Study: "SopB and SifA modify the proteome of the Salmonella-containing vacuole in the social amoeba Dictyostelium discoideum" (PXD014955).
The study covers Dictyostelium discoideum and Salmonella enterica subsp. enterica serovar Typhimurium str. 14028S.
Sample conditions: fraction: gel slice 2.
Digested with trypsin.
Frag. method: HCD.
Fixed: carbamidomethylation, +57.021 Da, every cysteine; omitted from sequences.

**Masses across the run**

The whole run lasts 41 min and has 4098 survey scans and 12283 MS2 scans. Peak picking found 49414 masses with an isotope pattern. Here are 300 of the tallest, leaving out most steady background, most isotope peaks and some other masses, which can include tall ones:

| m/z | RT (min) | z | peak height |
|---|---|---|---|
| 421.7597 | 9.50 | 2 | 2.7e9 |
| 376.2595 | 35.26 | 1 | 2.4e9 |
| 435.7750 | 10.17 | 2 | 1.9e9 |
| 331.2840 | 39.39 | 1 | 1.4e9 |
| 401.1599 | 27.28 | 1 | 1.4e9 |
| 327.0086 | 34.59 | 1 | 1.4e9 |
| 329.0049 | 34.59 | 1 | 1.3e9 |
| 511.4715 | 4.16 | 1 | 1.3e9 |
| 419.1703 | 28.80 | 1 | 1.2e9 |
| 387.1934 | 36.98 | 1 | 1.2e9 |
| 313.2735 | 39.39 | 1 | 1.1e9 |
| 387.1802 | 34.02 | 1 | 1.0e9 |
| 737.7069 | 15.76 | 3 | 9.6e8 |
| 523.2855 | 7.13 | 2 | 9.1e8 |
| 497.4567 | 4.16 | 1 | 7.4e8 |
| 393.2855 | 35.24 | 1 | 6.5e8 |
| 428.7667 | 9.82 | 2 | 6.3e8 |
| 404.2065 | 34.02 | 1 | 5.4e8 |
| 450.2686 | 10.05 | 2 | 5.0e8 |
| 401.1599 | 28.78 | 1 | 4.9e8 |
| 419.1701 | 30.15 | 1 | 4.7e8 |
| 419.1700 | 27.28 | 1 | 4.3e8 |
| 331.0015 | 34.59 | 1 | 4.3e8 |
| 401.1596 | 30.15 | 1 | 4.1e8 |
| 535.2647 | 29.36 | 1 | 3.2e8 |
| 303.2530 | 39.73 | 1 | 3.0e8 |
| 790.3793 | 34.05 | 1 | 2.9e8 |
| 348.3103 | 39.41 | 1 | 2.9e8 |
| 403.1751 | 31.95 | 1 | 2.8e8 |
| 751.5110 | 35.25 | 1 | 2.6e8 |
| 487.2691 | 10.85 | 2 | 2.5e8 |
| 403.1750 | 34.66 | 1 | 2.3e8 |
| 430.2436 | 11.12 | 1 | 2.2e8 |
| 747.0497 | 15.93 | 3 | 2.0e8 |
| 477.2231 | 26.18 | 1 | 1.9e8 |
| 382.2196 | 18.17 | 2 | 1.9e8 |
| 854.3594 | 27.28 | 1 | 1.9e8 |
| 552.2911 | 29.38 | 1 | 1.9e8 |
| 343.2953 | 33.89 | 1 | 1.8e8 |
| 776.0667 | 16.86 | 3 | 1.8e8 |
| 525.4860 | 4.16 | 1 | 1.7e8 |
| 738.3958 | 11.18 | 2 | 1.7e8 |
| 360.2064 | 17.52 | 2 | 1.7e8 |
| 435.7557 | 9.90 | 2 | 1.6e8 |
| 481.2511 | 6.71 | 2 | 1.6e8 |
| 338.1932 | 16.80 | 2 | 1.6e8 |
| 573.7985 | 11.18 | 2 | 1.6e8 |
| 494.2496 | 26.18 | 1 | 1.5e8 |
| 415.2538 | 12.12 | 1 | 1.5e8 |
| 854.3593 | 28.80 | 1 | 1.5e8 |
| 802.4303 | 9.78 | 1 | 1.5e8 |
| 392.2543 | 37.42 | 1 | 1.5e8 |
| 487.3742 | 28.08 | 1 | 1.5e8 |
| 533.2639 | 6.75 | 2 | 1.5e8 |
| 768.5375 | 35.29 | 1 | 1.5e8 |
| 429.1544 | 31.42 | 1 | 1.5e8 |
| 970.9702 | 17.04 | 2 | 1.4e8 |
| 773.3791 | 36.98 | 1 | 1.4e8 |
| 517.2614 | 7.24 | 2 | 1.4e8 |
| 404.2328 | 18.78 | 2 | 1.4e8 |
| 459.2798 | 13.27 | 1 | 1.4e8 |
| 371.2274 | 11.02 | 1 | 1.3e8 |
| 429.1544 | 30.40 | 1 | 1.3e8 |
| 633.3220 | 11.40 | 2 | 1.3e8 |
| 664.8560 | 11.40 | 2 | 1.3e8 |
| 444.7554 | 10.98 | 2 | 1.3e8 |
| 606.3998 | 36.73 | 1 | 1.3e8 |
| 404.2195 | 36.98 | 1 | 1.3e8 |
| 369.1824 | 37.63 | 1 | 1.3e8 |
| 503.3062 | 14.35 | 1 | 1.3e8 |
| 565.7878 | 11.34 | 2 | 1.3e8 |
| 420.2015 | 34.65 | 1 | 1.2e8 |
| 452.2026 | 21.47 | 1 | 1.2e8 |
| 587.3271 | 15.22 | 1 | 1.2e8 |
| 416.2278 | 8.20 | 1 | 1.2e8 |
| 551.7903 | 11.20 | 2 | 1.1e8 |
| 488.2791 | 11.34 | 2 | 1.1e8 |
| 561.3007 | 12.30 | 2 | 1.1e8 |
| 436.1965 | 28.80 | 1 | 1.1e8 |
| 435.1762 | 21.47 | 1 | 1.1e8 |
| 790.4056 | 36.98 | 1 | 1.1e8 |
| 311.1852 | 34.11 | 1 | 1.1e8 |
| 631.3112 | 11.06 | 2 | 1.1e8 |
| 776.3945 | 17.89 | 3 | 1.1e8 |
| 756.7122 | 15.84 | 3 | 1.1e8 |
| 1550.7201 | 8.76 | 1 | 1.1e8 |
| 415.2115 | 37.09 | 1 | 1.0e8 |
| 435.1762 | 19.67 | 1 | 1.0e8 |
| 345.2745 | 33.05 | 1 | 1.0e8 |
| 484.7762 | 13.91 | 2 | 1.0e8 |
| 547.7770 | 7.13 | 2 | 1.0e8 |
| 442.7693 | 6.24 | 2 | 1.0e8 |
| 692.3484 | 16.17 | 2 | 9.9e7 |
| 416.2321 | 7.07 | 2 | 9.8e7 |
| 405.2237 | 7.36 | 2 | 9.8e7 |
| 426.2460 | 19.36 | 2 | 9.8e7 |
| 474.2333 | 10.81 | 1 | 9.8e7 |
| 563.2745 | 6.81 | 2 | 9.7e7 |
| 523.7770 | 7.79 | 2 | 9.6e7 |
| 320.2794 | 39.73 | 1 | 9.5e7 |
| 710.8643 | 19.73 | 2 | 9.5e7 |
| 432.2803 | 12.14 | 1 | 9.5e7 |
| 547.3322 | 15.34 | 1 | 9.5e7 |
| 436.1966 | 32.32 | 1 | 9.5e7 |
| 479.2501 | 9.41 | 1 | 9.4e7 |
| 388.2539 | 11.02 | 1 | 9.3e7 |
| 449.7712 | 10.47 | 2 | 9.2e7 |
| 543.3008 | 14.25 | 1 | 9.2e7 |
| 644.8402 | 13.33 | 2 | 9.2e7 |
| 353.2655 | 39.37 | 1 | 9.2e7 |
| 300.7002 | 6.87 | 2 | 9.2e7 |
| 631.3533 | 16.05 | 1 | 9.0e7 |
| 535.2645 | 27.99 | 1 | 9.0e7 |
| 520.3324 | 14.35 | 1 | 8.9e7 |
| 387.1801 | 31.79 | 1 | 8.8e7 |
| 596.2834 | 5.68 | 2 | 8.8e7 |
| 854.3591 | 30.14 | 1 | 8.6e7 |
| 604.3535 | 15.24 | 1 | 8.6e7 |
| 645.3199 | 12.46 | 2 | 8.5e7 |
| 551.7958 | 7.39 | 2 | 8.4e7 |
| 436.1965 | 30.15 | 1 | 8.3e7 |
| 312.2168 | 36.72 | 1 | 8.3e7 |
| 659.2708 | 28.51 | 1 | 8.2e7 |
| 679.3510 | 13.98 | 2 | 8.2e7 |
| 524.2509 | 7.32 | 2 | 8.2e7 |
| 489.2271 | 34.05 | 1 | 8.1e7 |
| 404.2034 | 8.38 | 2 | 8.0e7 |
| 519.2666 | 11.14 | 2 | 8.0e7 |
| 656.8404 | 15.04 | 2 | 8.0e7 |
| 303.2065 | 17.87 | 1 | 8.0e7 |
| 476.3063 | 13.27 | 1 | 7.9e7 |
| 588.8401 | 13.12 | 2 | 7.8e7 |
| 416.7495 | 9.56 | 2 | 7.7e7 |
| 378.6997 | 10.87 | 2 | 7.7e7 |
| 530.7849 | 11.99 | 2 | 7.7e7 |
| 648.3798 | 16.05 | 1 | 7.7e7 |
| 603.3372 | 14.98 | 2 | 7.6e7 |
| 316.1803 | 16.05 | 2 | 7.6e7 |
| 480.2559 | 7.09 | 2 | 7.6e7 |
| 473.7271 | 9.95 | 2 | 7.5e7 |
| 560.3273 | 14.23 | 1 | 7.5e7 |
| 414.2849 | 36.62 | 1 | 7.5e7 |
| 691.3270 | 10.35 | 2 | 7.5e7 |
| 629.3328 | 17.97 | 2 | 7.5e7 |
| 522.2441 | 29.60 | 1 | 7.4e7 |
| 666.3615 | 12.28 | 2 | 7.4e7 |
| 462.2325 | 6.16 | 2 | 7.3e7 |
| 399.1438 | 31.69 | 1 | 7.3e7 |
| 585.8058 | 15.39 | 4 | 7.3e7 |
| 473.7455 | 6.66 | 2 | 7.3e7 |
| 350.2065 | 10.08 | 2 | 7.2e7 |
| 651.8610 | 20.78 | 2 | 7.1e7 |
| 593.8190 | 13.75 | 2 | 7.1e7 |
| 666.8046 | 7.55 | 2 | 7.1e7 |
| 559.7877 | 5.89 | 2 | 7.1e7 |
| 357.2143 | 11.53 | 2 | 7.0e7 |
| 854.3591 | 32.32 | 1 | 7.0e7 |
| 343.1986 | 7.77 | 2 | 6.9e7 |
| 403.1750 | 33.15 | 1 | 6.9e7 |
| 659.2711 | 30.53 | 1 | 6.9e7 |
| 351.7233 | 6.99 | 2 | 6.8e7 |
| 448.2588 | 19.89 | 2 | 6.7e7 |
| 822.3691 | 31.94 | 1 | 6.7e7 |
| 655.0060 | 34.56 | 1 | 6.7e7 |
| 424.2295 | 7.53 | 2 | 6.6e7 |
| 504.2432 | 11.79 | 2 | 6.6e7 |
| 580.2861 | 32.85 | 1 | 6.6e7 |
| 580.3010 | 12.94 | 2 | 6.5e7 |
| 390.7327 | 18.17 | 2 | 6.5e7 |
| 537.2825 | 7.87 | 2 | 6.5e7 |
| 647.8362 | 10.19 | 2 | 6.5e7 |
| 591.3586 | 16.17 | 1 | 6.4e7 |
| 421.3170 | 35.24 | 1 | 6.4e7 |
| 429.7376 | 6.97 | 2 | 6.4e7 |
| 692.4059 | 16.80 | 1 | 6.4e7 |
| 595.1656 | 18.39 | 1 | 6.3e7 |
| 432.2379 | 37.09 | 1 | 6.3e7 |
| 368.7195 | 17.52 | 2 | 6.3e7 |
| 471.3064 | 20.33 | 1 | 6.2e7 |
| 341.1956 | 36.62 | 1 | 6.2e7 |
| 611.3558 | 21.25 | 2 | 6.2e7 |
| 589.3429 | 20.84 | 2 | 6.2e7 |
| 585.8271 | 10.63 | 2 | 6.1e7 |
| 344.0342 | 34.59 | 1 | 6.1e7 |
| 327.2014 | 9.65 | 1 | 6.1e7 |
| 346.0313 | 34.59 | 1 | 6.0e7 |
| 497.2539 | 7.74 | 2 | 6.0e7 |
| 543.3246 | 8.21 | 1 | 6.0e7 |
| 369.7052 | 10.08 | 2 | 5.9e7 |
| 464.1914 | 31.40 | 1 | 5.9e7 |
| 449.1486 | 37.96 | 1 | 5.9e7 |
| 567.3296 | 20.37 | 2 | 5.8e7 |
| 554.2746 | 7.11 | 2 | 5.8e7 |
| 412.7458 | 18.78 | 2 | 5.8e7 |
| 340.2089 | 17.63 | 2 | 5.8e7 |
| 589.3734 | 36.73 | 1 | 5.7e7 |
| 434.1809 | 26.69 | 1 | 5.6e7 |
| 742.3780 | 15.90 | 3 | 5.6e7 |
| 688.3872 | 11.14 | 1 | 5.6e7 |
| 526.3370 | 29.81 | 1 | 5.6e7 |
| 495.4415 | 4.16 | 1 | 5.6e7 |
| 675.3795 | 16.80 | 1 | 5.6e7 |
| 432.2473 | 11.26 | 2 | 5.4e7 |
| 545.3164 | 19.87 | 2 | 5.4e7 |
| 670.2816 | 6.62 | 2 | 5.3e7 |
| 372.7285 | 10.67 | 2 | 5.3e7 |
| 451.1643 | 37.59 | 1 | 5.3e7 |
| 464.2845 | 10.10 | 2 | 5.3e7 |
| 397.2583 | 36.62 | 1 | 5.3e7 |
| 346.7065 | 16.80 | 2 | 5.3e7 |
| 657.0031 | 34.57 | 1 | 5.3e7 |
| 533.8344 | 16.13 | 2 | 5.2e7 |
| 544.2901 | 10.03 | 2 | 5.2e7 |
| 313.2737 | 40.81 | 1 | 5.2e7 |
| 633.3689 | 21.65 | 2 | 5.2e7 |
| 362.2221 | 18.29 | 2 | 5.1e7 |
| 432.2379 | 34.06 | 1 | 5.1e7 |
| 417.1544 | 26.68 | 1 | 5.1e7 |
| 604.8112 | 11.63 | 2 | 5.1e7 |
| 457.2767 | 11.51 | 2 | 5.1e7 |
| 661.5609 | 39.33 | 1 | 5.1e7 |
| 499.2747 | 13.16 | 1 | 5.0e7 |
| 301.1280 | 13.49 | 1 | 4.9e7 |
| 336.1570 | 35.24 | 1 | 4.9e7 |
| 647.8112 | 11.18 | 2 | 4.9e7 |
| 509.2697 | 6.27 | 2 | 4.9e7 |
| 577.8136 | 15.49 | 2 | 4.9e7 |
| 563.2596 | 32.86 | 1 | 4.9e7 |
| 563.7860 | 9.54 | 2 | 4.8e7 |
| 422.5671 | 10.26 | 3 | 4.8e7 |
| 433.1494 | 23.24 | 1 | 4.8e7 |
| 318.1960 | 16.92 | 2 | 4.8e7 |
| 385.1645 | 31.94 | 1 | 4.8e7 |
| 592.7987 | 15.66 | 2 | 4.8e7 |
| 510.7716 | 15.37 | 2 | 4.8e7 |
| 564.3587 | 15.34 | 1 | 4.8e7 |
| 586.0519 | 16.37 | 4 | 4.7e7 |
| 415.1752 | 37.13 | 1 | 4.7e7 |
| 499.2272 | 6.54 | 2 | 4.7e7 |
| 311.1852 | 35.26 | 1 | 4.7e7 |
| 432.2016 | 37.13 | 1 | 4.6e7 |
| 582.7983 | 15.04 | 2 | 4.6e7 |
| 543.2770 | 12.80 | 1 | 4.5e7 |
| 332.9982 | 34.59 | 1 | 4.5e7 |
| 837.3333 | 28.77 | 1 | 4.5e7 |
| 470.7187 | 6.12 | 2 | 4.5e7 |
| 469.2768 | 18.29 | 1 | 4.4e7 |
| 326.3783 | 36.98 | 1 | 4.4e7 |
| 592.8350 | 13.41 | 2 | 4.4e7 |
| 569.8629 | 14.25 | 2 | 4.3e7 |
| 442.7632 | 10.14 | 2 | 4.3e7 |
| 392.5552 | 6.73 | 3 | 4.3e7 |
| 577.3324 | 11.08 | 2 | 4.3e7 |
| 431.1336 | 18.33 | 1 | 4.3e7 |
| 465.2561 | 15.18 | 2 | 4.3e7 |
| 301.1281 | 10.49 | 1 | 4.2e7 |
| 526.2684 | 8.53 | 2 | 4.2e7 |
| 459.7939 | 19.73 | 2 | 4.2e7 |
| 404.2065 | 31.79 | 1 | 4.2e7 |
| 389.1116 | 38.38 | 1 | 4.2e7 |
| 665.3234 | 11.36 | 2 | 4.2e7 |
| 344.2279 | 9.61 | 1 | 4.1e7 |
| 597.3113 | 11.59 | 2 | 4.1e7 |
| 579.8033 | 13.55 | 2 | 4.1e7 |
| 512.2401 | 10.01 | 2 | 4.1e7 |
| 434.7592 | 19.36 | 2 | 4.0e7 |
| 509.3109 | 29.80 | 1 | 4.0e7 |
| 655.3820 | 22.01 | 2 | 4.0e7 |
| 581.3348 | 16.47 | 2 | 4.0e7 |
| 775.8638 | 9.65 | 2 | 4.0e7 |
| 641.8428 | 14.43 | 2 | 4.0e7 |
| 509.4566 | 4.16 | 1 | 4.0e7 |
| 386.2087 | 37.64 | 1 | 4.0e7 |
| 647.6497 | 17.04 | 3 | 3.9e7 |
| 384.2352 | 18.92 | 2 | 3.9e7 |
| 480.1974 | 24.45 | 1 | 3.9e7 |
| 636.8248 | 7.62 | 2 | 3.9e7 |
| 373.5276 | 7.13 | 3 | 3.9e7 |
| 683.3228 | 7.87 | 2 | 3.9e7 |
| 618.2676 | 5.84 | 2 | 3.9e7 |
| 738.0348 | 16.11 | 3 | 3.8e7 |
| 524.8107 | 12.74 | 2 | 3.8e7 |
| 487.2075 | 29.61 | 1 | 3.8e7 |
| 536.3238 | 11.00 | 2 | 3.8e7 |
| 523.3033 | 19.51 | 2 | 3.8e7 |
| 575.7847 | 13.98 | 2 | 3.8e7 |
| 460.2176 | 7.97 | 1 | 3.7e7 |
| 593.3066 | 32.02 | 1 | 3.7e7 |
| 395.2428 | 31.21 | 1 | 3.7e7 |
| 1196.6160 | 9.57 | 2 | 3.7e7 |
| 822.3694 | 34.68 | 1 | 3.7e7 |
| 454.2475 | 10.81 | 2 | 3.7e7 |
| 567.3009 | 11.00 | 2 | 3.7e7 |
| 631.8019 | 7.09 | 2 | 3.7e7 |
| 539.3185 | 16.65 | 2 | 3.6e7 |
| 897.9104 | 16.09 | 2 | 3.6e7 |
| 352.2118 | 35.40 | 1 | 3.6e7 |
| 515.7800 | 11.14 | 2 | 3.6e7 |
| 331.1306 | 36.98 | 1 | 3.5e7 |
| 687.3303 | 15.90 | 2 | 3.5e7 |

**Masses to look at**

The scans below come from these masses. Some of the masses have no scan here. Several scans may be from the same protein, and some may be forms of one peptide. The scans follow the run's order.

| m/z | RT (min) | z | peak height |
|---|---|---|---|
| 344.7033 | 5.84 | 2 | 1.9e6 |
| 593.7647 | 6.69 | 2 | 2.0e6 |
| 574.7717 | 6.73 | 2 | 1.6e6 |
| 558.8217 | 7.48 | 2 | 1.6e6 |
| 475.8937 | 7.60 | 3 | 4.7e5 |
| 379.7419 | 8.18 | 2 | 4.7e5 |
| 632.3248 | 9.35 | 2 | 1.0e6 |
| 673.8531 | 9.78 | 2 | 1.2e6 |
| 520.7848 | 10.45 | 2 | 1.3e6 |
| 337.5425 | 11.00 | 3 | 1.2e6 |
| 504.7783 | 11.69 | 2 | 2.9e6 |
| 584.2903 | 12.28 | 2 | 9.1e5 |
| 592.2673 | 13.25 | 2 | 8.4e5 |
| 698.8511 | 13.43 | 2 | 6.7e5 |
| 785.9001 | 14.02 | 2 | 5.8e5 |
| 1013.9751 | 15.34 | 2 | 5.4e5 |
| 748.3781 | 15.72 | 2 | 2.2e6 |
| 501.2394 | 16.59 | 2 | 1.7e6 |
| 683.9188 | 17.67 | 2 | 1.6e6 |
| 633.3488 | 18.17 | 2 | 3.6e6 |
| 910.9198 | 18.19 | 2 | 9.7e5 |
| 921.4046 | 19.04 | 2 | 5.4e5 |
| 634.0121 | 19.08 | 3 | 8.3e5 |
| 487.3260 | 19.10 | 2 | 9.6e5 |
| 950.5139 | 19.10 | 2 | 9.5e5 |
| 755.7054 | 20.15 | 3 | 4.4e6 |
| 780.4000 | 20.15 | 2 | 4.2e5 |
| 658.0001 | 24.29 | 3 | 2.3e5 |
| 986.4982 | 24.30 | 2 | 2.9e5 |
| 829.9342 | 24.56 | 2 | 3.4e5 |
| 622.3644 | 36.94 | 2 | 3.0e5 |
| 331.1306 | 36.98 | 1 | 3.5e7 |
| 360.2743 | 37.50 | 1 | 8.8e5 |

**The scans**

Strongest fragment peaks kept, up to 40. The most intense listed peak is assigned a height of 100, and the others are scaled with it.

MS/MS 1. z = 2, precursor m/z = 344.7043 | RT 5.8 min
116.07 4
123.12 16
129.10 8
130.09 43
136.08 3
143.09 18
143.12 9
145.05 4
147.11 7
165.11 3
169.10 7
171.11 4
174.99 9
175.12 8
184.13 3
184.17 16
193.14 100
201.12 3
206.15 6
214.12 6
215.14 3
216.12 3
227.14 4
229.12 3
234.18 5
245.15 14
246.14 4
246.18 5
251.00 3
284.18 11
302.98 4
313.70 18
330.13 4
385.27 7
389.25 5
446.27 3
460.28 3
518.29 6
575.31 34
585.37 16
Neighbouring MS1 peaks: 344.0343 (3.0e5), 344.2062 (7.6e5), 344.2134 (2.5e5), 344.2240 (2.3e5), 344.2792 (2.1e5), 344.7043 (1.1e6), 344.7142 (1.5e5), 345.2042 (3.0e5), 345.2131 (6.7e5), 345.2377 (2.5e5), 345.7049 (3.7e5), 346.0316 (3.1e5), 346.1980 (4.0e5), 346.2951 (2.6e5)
Peak identities: no assignments
Best candidate: no peptide assigned

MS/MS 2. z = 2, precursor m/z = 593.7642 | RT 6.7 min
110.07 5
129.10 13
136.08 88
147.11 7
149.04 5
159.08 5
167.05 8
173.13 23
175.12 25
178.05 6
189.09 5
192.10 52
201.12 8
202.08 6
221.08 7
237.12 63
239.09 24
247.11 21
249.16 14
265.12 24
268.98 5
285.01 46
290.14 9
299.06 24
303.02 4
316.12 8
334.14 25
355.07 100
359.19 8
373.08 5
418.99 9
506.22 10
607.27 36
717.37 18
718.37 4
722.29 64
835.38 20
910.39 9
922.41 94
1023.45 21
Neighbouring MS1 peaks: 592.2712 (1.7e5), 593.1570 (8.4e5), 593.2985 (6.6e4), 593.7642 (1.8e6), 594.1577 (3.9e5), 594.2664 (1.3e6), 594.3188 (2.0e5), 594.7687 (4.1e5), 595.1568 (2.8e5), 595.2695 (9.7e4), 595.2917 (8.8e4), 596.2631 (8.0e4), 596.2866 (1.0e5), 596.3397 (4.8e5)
Peak identities: 175.12 (y1 +R); 290.14 (y2 +D); 506.22 (y4 +SE); 607.27 (y5 +T); 722.29 (y6 +D); 835.38 (y7 +I); 922.41 (y8 +S); 1023.45 (y9 +T); 265.12 (b2 +YT); 247.11 (b2-18); 334.14 (b3-18); 237.12 (a2); 173.13 (internal SI-28); 189.09 (internal TS); 201.12 (internal SI); 136.08 (imm Y)
Best candidate: YTSIDTSEDR, confident, 99%
Protein: Putative phagocytic receptor 1a (phg1a, Q55FP0)

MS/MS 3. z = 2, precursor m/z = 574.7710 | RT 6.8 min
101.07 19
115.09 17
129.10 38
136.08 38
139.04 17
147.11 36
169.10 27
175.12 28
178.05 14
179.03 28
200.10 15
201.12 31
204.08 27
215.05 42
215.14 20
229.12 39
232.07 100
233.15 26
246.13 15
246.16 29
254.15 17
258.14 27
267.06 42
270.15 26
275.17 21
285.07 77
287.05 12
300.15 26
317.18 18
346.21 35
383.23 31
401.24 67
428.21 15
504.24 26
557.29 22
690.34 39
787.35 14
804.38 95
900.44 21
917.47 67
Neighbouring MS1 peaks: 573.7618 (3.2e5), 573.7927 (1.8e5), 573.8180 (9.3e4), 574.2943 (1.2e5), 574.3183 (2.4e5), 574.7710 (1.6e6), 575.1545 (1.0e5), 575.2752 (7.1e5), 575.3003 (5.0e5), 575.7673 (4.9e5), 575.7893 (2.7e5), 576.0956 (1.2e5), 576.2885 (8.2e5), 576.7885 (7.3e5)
Peak identities: 175.12 (y1 +R); 246.16 (y2 +A); 504.24 (y4 +EE); 690.34 (y6 +SV); 804.38 (y7 +N); 917.47 (y8 +I); 232.07 (b2 +AC); 900.44 (y8-17); 204.08 (a2)
Best candidate: ACINSVEEAR, confident, 99%
Protein: Acetyl-CoA carboxylase (accA, Q54J08)

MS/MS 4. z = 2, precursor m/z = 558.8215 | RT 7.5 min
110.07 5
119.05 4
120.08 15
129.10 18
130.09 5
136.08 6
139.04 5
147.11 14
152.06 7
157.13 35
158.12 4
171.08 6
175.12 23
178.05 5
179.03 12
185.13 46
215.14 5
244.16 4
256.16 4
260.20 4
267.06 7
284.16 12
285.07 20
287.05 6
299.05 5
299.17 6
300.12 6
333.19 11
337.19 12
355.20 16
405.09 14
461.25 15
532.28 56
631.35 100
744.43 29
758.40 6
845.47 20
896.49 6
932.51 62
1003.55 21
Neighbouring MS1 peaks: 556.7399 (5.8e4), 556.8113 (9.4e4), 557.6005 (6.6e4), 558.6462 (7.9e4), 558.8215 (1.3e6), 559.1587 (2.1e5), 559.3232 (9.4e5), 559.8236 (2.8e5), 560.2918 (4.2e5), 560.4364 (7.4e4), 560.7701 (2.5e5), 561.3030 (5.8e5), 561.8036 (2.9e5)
Peak identities: 175.12 (y1 +R); 333.19 (y3 +SA); 461.25 (y4 +Q); 532.28 (y5 +A); 631.35 (y6 +V); 744.43 (y7 +I); 932.51 (y9 +ST); 1003.55 (y10 +A); 185.13 (b2 +IA); 355.20 (b4-18); 157.13 (a2); 244.16 (a3); 215.14 (internal TI); 299.17 (internal VAQ)
Best candidate: IASTIVAQSAR, confident, 99%
Protein: Acetyl-CoA carboxylase (accA, Q54J08)

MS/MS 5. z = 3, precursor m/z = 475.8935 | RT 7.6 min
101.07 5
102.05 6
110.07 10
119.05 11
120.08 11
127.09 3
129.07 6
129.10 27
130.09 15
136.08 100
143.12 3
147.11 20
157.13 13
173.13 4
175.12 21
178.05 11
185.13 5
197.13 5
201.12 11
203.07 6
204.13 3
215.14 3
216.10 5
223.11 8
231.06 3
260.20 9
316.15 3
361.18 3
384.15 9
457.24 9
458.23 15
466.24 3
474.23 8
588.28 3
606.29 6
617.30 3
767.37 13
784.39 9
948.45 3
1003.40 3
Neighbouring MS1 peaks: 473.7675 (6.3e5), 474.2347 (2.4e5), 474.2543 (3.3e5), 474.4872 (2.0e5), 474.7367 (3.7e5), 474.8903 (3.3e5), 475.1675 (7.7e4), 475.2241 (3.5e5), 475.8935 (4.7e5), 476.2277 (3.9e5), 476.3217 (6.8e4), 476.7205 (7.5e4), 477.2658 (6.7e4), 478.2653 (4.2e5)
Peak identities: 147.11 (y1 +K); 260.20 (y2 +I); 784.39 (y7); 474.23 (y8^2+ +Y); 588.28 (y10^2+ +DL); 129.10 (y1-18); 130.09 (y1-17); 767.37 (y7-17); 223.11 (a2); 203.07 (internal SD); 316.15 (internal SDL); 102.05 (imm E); 110.07 (imm H); 136.08 (imm Y)
Best candidate: YSDLYGHSNEIK, probable, 90%
Protein: Acetyl-CoA carboxylase (accA, Q54J08)

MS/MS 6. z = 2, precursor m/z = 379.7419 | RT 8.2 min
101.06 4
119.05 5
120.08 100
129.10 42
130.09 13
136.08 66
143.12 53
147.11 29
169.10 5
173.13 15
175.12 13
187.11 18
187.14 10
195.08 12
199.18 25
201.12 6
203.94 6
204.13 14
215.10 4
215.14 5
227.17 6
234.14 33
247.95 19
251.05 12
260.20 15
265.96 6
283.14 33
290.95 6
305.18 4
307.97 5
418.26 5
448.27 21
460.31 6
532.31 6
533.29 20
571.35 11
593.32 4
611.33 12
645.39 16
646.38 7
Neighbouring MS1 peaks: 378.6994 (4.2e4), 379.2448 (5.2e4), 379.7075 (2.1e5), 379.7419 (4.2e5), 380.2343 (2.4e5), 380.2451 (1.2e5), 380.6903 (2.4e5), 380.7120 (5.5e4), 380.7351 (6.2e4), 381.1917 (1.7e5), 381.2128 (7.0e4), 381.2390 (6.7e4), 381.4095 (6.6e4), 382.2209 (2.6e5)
Peak identities: 147.11 (y1 +K); 204.13 (y2 +G); 418.26 (y4 +TI); 532.31 (y5 +N); 645.39 (y6 +L); 227.17 (b2 +IL); 129.10 (y1-18); 130.09 (y1-17); 187.11 (y2-17); 201.12 (y4-17^2+); 199.18 (a2)
Best candidate: ILNTIGK, possible, 50% / ILNIGTK, unlikely, 35%
Another sequence also explains some of the peaks.

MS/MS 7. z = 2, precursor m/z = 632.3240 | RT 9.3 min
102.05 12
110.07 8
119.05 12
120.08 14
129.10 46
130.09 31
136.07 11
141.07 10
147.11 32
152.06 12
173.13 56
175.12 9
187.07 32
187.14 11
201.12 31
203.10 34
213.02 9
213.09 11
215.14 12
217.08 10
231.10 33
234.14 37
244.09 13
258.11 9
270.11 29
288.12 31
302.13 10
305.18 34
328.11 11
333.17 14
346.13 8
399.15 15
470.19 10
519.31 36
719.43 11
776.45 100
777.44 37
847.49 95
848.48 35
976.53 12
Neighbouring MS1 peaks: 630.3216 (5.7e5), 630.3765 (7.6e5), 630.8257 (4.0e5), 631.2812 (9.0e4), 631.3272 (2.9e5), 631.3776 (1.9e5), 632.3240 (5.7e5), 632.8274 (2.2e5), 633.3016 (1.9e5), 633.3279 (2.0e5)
Peak identities: 147.11 (y1 +K); 234.14 (y2 +S); 305.18 (y3 +A); 519.31 (y5 +TL); 719.43 (y7 +SI); 776.45 (y8 +G); 847.49 (y9 +A); 976.53 (y10 +E); 187.07 (b2 +AD); 288.12 (b3 +T); 129.10 (y1-18); 130.09 (y1-17); 270.11 (b3-18); 399.15 (b4-18); 470.19 (b5-18); 173.13 (internal SI-28); 187.14 (internal IT-28); 201.12 (internal SI); 203.10 (internal TE-28); 213.09 (internal TE-18); 215.14 (internal IT); 217.08 (internal DT); 231.10 (internal TE); 258.11 (internal EAG); 302.13 (internal TEA); 328.11 (internal DTE-18); 346.13 (internal DTE); 102.05 (imm E)
Best candidate: ADTEAGSITLASK, confident, 99%
Protein: UbiA prenyltransferase domain-containing protein 1 (ubiad1, Q54K99)

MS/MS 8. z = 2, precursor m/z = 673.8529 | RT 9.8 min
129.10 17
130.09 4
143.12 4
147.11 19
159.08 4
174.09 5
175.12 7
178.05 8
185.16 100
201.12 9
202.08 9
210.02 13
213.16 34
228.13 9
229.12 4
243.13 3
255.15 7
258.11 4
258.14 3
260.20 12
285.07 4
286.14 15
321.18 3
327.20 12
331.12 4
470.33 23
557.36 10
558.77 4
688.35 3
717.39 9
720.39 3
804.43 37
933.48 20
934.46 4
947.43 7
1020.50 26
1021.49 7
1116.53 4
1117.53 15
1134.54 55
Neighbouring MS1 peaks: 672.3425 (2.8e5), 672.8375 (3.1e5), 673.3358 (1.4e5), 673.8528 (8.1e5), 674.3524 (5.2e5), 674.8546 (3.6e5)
Peak identities: 147.11 (y1 +K); 260.20 (y2 +I); 470.33 (y4 +PI); 557.36 (y5 +S); 717.39 (y6 +C); 804.43 (y7 +S); 933.48 (y8 +E); 1020.50 (y9 +S); 1134.54 (y10 +N); 213.16 (b2 +VI); 327.20 (b3 +N); 129.10 (y1-18); 130.09 (y1-17); 1116.53 (y10-18); 1117.53 (y10-17); 558.77 (y10-18^2+); 185.16 (a2); 174.09 (internal NS-28); 202.08 (internal NS); 228.13 (internal IN); 331.12 (internal NSE)
Best candidate: VINSESCSPIIK, confident, 99%
Protein: Putative phagocytic receptor 1a (phg1a, Q55FP0)

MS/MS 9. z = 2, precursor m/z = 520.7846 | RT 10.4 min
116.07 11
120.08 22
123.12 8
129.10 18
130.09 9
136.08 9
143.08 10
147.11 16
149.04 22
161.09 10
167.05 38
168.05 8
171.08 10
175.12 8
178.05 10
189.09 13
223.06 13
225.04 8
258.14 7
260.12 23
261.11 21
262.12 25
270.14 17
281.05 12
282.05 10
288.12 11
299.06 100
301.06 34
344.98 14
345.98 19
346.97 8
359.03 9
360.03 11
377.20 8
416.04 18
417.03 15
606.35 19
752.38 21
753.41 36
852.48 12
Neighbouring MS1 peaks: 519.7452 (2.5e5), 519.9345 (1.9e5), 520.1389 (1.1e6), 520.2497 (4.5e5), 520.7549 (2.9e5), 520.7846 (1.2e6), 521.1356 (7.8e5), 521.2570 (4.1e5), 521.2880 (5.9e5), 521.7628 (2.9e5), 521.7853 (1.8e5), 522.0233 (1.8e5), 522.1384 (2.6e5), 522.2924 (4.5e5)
Peak identities: 147.11 (y1 +K); 606.35 (y6); 753.41 (y7 +F); 852.48 (y8 +V); 189.09 (b2 +ST); 129.10 (y1-18); 130.09 (y1-17); 171.08 (b2-18); 270.14 (b3-18); 161.09 (a2); 258.14 (internal GSL); 120.08 (imm F)
Best candidate: STVFTGSLTK, probable, 90%
Protein: Acetyl-CoA carboxylase (accA, Q54J08)

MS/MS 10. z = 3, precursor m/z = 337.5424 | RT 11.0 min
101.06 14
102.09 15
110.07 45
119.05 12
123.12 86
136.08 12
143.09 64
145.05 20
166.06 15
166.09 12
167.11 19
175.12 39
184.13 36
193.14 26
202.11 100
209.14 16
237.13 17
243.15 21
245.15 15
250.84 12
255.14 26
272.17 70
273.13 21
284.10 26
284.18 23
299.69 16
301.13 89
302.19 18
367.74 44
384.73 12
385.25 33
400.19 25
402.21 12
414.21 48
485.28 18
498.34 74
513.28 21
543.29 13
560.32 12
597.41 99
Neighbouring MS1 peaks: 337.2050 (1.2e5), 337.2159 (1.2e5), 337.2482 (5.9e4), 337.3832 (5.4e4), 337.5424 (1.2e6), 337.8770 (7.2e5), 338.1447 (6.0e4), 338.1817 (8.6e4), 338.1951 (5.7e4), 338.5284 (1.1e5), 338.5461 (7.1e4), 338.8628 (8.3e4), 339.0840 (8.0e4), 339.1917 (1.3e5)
Peak identities: 175.12 (y1 +R); 272.17 (y2 +P); 385.25 (y3 +L); 498.34 (y4 +I); 597.41 (y5 +V); 367.74 (y6^2+ +H); 414.21 (b3 +LYH); 513.28 (b4 +V); 255.14 (y2-17); 485.28 (a4); 400.19 (internal YHV); 110.07 (imm H); 136.08 (imm Y)
Best candidate: LYHVILPR, confident, 99%
Protein: Protein YIPF6 homolog (yipf6, Q54RZ2)

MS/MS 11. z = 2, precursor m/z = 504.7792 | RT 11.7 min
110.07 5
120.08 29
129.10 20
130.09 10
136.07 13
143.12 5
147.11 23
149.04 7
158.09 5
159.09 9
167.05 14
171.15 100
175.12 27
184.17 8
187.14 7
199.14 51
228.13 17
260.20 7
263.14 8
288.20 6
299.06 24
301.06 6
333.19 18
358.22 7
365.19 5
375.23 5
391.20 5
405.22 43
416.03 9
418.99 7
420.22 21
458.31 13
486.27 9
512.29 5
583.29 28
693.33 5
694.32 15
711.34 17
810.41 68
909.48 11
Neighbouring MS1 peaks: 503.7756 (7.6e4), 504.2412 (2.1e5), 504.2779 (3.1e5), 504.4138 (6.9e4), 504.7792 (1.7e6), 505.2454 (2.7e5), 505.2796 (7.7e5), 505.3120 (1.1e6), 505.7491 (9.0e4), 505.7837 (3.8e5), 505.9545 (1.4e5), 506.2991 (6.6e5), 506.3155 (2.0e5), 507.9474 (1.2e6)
Peak identities: 147.11 (y1 +K); 333.19 (y2 +W); 420.22 (y3 +S); 583.29 (y4 +Y); 711.34 (y5 +Q); 810.41 (y6 +V); 909.48 (y7 +V); 199.14 (b2 +VV); 129.10 (y1-18); 130.09 (y1-17); 693.33 (y5-18); 694.32 (y5-17); 171.15 (a2); 228.13 (internal VQ); 391.20 (internal VQY); 136.07 (imm Y); 159.09 (imm W)
Best candidate: VVVQYSWK, confident, 99%
Protein: Transmembrane protein (DDB_G0288635, Q54IN0)

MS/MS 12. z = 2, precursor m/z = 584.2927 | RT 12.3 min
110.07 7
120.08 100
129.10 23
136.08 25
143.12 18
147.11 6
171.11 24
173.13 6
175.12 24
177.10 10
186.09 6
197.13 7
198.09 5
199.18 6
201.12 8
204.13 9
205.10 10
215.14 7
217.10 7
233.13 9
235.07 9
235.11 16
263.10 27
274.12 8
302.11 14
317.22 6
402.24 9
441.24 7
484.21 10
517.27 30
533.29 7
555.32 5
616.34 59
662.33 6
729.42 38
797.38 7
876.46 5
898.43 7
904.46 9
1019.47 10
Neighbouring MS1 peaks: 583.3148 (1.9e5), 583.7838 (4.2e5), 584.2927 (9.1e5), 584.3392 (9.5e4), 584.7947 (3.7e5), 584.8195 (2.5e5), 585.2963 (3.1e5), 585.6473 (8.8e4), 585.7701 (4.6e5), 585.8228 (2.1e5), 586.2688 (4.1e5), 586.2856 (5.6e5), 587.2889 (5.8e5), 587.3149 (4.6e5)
Peak identities: 175.12 (y1 +R); 402.24 (y3 +NL); 517.27 (y4 +D); 616.34 (y5 +V); 729.42 (y6 +I); 876.46 (y7 +M[+15.9949]); 205.10 (b2 +FG); 274.12 (b3-18); 177.10 (a2); 235.07 (internal SM[+15.9949]); 120.08 (imm F)
Best candidate: FGSM[+15.9949]IVDNLR, confident, 99%
Protein: Acetyl-CoA carboxylase (accA, Q54J08)

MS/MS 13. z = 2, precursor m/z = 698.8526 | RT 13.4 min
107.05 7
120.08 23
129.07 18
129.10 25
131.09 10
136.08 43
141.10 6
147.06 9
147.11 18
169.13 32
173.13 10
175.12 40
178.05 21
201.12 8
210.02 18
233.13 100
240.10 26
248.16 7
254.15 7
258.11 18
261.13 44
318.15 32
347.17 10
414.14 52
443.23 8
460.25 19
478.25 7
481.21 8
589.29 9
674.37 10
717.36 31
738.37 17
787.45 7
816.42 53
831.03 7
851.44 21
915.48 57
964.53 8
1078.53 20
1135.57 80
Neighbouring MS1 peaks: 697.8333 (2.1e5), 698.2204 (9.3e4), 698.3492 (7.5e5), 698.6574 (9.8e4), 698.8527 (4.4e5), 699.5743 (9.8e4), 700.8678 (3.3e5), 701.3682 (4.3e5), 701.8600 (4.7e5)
Peak identities: 175.12 (y1 +R); 347.17 (y3 +GD); 460.25 (y4 +I); 589.29 (y5 +E); 717.36 (y6 +Q); 816.42 (y7 +V); 915.48 (y8 +V); 1078.53 (y9 +Y); 1135.57 (y10 +G); 261.13 (b2 +M[+15.9949]I); 318.15 (b3 +G); 481.21 (b4 +Y); 443.23 (y4-17); 254.15 (b3-64); 233.13 (a2); 240.10 (internal QE-18); 258.11 (internal QE); 136.08 (imm Y)
Best candidate: M[+15.9949]IGYVVQEIGDR with an M+1 precursor, confident, 99%
Protein: Acetyl-CoA carboxylase (accA, Q54J08)

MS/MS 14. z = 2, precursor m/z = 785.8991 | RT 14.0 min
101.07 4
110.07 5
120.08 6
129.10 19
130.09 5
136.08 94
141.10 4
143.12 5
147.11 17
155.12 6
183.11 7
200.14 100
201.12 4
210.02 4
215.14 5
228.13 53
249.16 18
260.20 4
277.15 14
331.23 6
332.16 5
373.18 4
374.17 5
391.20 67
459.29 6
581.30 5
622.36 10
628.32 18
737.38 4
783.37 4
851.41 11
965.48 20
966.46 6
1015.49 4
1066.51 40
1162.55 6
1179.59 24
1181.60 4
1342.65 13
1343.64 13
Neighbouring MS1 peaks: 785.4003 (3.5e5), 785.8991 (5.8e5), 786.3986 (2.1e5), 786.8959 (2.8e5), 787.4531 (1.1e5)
Peak identities: 147.11 (y1 +K); 260.20 (y2 +L); 331.23 (y3 +A); 459.29 (y4 +Q); 622.36 (y5 +Y); 737.38 (y6 +D); 851.41 (y7 +N); 965.48 (y8 +N); 1066.51 (y9 +T); 1179.59 (y10 +L); 1342.65 (y11 +Y); 228.13 (b2 +NL); 391.20 (b3 +Y); 129.10 (y1-18); 130.09 (y1-17); 1162.55 (y10-17); 581.30 (y10-18^2+); 373.18 (b3-18); 374.17 (b3-17); 200.14 (a2); 215.14 (internal LT); 249.16 (internal LY-28); 277.15 (internal LY); 101.07 (imm Q); 136.08 (imm Y)
Best candidate: NLYLTNNDYQALK with an M+1 precursor, confident, 99%
Protein: Acetyl-CoA carboxylase (accA, Q54J08)

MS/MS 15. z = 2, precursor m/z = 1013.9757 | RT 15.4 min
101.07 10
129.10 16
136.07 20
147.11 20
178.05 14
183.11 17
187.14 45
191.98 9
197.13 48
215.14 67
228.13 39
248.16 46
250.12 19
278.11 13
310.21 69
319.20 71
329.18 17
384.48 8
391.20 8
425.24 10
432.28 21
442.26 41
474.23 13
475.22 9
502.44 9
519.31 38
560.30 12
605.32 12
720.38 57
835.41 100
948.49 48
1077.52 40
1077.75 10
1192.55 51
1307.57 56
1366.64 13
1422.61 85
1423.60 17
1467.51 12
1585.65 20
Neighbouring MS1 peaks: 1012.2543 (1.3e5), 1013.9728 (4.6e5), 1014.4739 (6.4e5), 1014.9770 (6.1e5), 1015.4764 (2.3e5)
Peak identities: 147.11 (y1 +K); 248.16 (y2 +T); 319.20 (y3 +A); 432.28 (y4 +I); 519.31 (y5 +S); 720.38 (y7 +SN); 835.41 (y8 +D); 948.49 (y9 +I); 1077.52 (y10 +E); 1422.61 (y13 +DDD); 215.14 (b2 +LT); 442.26 (b4 +LN); 605.32 (b5 +Y); 1192.55 (b10); 1307.57 (b11 +D); 129.10 (y1-18); 197.13 (b2-18); 310.21 (b3-18); 425.24 (b4-17); 187.14 (a2); 228.13 (internal LN); 250.12 (internal NY-28); 278.11 (internal NY); 329.18 (internal TLN); 136.07 (imm Y)
Best candidate: LTLNYDDDEIDSNSIATK, confident, 99%
Protein: Transmembrane protein (DDB_G0288635, Q54IN0)

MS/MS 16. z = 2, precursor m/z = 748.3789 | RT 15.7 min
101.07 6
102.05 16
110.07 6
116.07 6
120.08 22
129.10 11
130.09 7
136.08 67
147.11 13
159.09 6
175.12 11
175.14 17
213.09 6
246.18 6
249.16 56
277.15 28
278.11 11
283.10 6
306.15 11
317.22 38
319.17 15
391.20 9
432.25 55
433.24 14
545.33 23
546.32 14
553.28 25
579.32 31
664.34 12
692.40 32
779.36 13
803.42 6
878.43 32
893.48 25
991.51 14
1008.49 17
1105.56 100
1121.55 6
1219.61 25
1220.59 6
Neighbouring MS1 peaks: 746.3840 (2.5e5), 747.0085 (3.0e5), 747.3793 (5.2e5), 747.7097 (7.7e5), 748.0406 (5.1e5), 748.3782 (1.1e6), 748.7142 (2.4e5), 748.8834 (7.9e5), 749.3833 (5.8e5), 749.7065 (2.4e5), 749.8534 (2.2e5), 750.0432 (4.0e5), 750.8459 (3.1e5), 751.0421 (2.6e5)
Peak identities: 175.12 (y1 +R); 319.17 (y3 +SG); 579.32 (y5 +FL); 692.40 (y6 +I); 893.48 (y8 +NS); 1008.49 (y9 +D); 1105.56 (y10 +P); 553.28 (y10^2+); 1219.61 (y11 +N); 277.15 (b2 +LY); 391.20 (b3 +N); 249.16 (a2); 213.09 (internal PD); 278.11 (internal YN); 120.08 (imm F); 136.08 (imm Y)
Best candidate: LYNPDNSIFLSGR, confident, 99%
Protein: Ceramide synthase (crsA, Q54S87)

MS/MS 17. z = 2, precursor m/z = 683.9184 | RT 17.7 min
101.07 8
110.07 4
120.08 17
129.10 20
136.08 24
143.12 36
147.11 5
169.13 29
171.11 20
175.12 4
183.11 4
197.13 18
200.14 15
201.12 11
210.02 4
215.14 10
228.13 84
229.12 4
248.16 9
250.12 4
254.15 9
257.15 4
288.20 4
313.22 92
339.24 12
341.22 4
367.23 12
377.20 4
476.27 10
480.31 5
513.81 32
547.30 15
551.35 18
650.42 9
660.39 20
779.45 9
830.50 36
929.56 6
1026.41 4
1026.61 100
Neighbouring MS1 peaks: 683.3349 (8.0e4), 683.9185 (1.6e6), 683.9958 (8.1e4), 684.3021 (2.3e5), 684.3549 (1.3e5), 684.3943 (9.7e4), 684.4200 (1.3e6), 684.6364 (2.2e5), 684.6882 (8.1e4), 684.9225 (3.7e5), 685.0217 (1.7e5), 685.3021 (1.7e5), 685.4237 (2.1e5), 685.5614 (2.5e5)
Peak identities: 147.11 (y1 +K); 248.16 (y2 +T); 377.20 (y3 +E); 476.27 (y4 +V); 547.30 (y5 +A); 660.39 (y6 +I); 830.50 (y8 +GI); 929.56 (y9 +V); 1026.61 (y10 +P); 513.81 (y10^2+); 171.11 (b2 +LG); 228.13 (b3 +G); 341.22 (b4 +I); 129.10 (y1-18); 143.12 (a2); 200.14 (a3); 313.22 (a4); 169.13 (internal PV-28); 197.13 (internal PV); 201.12 (internal VE-28); 229.12 (internal VE); 254.15 (internal PVG); 367.23 (internal GIPV); 480.31 (internal PVGII); 551.35 (internal PVGIIA)
Best candidate: LGGIPVGIIAVETK, confident, 99%
Protein: Acetyl-CoA carboxylase (accA, Q54J08)

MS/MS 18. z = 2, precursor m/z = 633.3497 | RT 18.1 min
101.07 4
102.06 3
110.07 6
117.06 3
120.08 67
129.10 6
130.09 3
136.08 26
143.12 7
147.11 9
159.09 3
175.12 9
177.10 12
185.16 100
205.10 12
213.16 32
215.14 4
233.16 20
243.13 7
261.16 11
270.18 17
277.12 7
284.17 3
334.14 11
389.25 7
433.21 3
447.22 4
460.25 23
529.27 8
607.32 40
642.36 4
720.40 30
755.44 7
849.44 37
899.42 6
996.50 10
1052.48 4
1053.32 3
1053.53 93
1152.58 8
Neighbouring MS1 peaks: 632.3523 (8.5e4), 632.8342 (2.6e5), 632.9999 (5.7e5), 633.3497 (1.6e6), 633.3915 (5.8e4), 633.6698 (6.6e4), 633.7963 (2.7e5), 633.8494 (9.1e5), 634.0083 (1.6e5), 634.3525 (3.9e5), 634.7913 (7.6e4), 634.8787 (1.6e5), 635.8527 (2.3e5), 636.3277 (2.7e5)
Peak identities: 175.12 (y1 +R); 460.25 (y4 +PTS); 607.32 (y5 +F); 720.40 (y6 +I); 849.44 (y7 +E); 1053.53 (y9 +GF); 213.16 (b2 +IV); 270.18 (b3 +G); 185.16 (a2); 177.10 (internal GF-28); 205.10 (internal GF); 215.14 (internal EI-28); 233.16 (internal IF-28); 243.13 (internal EI); 261.16 (internal IF); 277.12 (internal FE); 334.14 (internal GFE); 433.21 (internal VGFE); 447.22 (internal GFEI); 102.06 (imm E); 120.08 (imm F)
Best candidate: IVGFEIFPTSR, confident, 99%
Protein: Putative phagocytic receptor 1a (phg1a, Q55FP0)

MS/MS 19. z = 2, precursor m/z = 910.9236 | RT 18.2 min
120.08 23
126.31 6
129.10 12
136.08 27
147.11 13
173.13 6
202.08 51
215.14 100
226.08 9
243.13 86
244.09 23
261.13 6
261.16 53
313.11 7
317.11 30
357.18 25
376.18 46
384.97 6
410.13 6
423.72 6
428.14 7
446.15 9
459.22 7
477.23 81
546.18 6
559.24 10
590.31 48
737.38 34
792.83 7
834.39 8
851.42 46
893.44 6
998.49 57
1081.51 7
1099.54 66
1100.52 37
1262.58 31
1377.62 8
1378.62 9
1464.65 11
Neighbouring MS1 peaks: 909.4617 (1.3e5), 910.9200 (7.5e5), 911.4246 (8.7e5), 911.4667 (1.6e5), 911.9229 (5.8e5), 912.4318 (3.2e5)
Peak identities: 147.11 (y1 +K); 261.16 (y3 +GG); 376.18 (y4 +D); 477.23 (y5 +T); 590.31 (y6 +L); 737.38 (y7 +F); 851.42 (y8 +N); 998.49 (y9 +F); 1099.54 (y10 +T); 1262.58 (y11 +Y); 1377.62 (y12 +D); 1464.65 (y13 +S); 243.13 (b2 +IE); 357.18 (b3 +N); 559.24 (b5 +SD); 129.10 (y1-18); 459.22 (y5-18); 834.39 (y8-17); 1081.51 (y10-18); 215.14 (a2); 202.08 (internal NS); 226.08 (internal EN-18); 244.09 (internal EN); 317.11 (internal NSD); 446.15 (internal ENSD); 120.08 (imm F); 136.08 (imm Y); 1378.62 (y12 iso1)
Best candidate: IENSDYTFNFLTDGGK, confident, 99%
Protein: Putative phagocytic receptor 1a (phg1a, Q55FP0)

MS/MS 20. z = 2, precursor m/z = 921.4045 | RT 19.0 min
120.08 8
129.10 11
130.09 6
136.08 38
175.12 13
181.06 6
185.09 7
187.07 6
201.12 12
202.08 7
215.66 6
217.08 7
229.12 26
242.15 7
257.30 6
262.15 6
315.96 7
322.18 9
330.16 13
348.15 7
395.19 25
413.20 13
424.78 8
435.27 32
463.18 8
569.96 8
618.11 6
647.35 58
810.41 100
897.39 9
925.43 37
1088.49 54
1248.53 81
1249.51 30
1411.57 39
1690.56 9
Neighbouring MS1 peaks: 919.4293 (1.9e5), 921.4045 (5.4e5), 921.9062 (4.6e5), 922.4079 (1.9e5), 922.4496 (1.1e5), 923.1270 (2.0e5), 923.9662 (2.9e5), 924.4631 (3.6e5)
Peak identities: 175.12 (y1 +R); 322.18 (y2 +F); 435.27 (y3 +L); 647.35 (y5 +PD); 810.41 (y6 +Y); 925.43 (y7 +D); 1088.49 (y8 +Y); 1248.53 (y9 +C); 229.12 (b2 +LD); 330.16 (b3 +T); 413.20 (b4-18); 201.12 (a2); 217.08 (internal DT); 120.08 (imm F); 136.08 (imm Y)
Best candidate: LDTTYCYDYPDLFR, confident, 99%
Protein: Acetyl-CoA carboxylase (accA, Q54J08)

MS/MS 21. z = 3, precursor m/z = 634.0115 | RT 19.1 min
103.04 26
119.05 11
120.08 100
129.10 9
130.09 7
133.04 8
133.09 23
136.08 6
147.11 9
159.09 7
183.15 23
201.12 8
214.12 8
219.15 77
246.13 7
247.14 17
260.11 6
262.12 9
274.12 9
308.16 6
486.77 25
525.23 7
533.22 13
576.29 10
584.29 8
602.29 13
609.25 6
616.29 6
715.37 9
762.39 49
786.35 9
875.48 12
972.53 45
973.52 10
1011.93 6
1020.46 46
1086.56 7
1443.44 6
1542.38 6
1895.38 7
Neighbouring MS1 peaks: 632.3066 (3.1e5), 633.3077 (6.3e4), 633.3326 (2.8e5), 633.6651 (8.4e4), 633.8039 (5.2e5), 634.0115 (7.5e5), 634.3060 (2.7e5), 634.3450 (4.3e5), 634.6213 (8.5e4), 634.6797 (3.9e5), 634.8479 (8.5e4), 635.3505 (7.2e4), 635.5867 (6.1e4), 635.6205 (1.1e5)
Peak identities: 147.11 (y1 +K); 576.29 (y5); 762.39 (y7 +SV); 875.48 (y8 +L); 972.53 (y9 +P); 486.77 (y9^2+); 1086.56 (y10 +N); 274.12 (b2 +LC); 602.29 (b6); 715.37 (b7 +L); 129.10 (y1-18); 130.09 (y1-17); 584.29 (b6-18); 246.13 (a2); 133.04 (imm C(cam))
Best candidate: LCVASALVNPLSVDNISK, confident, 99%
Protein: Transmembrane protein (DDB_G0288635, Q54IN0)

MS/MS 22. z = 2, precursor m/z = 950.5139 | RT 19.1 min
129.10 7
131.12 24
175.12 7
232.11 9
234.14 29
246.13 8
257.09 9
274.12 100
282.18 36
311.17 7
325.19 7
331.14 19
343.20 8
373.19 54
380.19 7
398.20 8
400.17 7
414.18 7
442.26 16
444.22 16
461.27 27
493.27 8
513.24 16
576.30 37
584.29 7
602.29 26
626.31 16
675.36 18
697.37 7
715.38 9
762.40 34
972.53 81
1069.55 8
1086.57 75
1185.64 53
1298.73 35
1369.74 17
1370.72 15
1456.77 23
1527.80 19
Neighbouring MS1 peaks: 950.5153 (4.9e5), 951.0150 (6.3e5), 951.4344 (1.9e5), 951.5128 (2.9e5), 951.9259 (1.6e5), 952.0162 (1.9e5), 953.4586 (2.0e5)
The same neutral mass as scan 21, in a different charge state and at about the same time. The peaks in common include that scan's b2, b6, b7, y5, y7, y9 and y10.
Peak identities: 234.14 (y2 +SK); 461.27 (y4 +NI); 576.30 (y5 +D); 675.36 (y6 +V); 762.40 (y7 +S); 972.53 (y9 +PL); 1086.57 (y10 +N); 1185.64 (y11 +V); 1298.73 (y12 +L); 274.12 (b2 +LC); 373.19 (b3 +V); 444.22 (b4 +A); 602.29 (b6 +SA); 715.38 (b7 +L); 129.10 (y1-18); 1069.55 (y10-17); 513.24 (b5-18); 584.29 (b6-18); 697.37 (b7-18); 246.13 (a2); 311.17 (internal VNP); 325.19 (internal NPL); 331.14 (internal CVA); 343.20 (internal ASAL)
Best candidate: LCVASALVNPLSVDNISK, confident, 99%
Protein: Transmembrane protein (DDB_G0288635, Q54IN0)

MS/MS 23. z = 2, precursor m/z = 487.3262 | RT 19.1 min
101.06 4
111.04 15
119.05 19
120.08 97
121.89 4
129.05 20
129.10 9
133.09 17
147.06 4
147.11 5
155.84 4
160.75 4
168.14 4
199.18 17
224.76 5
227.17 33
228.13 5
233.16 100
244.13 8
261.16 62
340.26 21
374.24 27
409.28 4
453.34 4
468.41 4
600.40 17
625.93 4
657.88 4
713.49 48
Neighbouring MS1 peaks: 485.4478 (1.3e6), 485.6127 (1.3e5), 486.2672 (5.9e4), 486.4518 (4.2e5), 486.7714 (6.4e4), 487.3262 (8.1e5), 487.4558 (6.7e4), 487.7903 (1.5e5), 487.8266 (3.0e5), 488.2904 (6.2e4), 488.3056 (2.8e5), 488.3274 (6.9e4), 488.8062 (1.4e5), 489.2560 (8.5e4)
Peak identities: 147.11 (y1 +K); 261.16 (b2 +FI); 374.24 (b3 +L); 600.40 (b5 +LL); 713.49 (b6 +L); 129.10 (y1-18); 244.13 (y2-17); 233.16 (a2); 199.18 (internal IL-28); 227.17 (internal IL); 228.13 (internal LN); 340.26 (internal ILL); 453.34 (internal ILLL); 120.08 (imm F)
Best candidate: FILLLLNK, confident, 98%
Protein: Acetyl-CoA carboxylase (accA, Q54J08)

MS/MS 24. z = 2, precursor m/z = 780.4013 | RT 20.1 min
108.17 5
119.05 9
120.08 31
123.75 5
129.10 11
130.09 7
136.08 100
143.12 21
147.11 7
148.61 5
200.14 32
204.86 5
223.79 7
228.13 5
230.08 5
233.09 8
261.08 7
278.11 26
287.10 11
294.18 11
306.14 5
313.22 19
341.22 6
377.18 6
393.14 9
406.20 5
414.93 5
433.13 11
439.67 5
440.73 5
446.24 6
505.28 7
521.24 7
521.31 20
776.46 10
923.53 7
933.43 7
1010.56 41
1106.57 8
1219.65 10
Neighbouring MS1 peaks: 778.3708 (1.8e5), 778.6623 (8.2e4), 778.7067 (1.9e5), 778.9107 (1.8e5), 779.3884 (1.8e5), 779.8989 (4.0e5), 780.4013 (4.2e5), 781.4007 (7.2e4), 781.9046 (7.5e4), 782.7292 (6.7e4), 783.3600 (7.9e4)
Peak identities: 147.11 (y1 +K); 294.18 (y2 +F); 521.31 (y4 +NI); 776.46 (y7 +AAI); 923.53 (y8 +F); 1010.56 (y9 +S); 278.11 (b2 +YN); 393.14 (b3 +D); 129.10 (y1-18); 130.09 (y1-17); 261.08 (b2-17); 433.13 (b4-17); 200.14 (internal IN-28); 228.13 (internal IN); 230.08 (internal ND); 287.10 (internal NDG); 306.14 (internal SFA); 341.22 (internal INI); 377.18 (internal SFAA); 120.08 (imm F); 136.08 (imm Y)
Best candidate: YNDGVSFAAINIFK with an M+1 precursor, confident, 99%
Protein: Acetyl-CoA carboxylase (accA, Q54J08)

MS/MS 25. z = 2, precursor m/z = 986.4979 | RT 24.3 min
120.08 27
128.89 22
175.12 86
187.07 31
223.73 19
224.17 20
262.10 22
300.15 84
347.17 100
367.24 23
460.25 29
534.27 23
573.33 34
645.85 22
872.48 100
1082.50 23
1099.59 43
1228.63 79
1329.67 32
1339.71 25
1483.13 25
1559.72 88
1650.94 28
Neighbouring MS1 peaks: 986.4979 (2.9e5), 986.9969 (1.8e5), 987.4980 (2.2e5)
Peak identities: 175.12 (y1 +R); 347.17 (y3 +GD); 460.25 (y4 +L); 573.33 (y5 +L); 872.48 (y8 +GEI); 1099.59 (y10 +NL); 1228.63 (y11 +E); 1329.67 (y12 +T); 1559.72 (y14 +DD); 187.07 (b2 +EG); 300.15 (b3 +I); 1082.50 (b10-18)
Best candidate: EGIIDDTENLGEILLGDR, confident, 99%
Protein: Putative phagocytic receptor 1a (phg1a, Q55FP0)

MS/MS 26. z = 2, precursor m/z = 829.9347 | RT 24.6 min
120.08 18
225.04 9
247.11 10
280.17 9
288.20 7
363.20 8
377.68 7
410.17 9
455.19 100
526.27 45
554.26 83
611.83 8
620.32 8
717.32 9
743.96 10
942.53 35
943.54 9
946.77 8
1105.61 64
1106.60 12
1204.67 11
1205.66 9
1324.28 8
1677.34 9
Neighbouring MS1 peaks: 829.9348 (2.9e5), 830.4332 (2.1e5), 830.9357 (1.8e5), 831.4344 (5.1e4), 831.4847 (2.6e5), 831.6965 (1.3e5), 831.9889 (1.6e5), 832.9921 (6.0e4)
Peak identities: 288.20 (y2 +LR); 942.53 (y8); 1105.61 (y9 +Y); 1204.67 (y10 +V); 455.19 (b4); 554.26 (b5 +V); 717.32 (b6 +Y); 280.17 (a3); 526.27 (a5); 247.11 (internal VM[+15.9949]); 120.08 (imm F)
Best candidate: [-17.0265]-QPVM[+15.9949]VYIPPFAELR, probable, 90%
Protein: Acetyl-CoA carboxylase (accA, Q54J08)

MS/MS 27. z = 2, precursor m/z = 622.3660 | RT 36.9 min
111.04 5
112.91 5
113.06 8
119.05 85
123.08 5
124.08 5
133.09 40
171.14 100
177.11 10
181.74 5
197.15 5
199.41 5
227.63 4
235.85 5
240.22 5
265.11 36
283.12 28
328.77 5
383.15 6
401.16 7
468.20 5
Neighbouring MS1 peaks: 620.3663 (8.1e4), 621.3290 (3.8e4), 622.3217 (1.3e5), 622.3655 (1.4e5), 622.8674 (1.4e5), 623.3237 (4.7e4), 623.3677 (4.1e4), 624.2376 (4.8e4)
Peak identities: no assignments
Best candidate: unidentified

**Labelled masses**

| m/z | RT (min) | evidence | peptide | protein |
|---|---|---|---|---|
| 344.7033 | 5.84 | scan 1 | unknown | - |
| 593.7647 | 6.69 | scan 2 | YTSIDTSEDR | phg1a |
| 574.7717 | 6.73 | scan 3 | ACINSVEEAR | accA |
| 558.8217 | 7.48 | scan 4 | IASTIVAQSAR | accA |
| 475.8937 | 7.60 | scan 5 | YSDLYGHSNEIK | accA |
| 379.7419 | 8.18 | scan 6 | ILNTIGK (only a guess) | - |
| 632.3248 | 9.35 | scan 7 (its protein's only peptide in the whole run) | ADTEAGSITLASK | ubiad1 (rests on one peptide) |
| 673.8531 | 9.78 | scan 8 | VINSESCSPIIK | phg1a |
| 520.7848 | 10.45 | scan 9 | STVFTGSLTK | accA |
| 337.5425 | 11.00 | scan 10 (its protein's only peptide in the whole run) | LYHVILPR | yipf6 (rests on one peptide) |
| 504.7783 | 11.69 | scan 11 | VVVQYSWK | Transmembrane protein (Q54IN0) |
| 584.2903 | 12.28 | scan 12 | FGSM[+15.9949]IVDNLR | accA |
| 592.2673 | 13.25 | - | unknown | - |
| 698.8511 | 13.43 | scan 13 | M[+15.9949]IGYVVQEIGDR with an M+1 precursor | accA |
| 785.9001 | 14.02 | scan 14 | NLYLTNNDYQALK with an M+1 precursor | accA |
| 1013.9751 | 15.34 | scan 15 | LTLNYDDDEIDSNSIATK | Transmembrane protein (Q54IN0) |
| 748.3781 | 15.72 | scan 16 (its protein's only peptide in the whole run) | LYNPDNSIFLSGR | crsA (rests on one peptide) |
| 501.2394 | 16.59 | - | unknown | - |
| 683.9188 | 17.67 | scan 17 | LGGIPVGIIAVETK | accA |
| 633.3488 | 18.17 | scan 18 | IVGFEIFPTSR | phg1a |
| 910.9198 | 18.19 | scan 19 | IENSDYTFNFLTDGGK | phg1a |
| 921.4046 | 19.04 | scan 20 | LDTTYCYDYPDLFR | accA |
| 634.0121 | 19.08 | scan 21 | LCVASALVNPLSVDNISK | Transmembrane protein (Q54IN0) |
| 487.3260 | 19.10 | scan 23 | FILLLLNK | accA |
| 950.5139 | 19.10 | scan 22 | LCVASALVNPLSVDNISK | Transmembrane protein (Q54IN0) |
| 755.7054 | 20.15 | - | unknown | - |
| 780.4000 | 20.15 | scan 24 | YNDGVSFAAINIFK with an M+1 precursor | accA |
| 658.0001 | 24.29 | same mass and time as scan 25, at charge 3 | EGIIDDTENLGEILLGDR | phg1a |
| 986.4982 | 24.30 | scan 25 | EGIIDDTENLGEILLGDR | phg1a |
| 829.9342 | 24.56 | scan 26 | [-17.0265]-QPVM[+15.9949]VYIPPFAELR | accA |
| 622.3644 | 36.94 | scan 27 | unknown | - |
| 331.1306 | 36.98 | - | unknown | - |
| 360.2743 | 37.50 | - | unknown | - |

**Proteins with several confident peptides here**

- Scans 2, 8, 18, 19 and 25: 5 peptides of Putative phagocytic receptor 1a (phg1a, Q55FP0). These scans cover residues 70-103, 106-117, 196-206 and 310-319 of its 641 residues.
- Scans 3, 4, 5, 9, 12, 13, 14, 17, 20, 23, 24 and 26: 12 peptides of Acetyl-CoA carboxylase (accA, Q54J08). These scans cover residues 145-155, 184-193, 730-739, 876-889, 941-948, 1347-1358, 1408-1419, 1512-1525, 1691-1703, 1918-1931, 2004-2013 and 2017-2030 of its 2282 residues.
- Scans 11, 15, 21 and 22: 3 peptides of Transmembrane protein (DDB_G0288635, Q54IN0). These scans cover residues 39-46 and 58-93 of its 220 residues.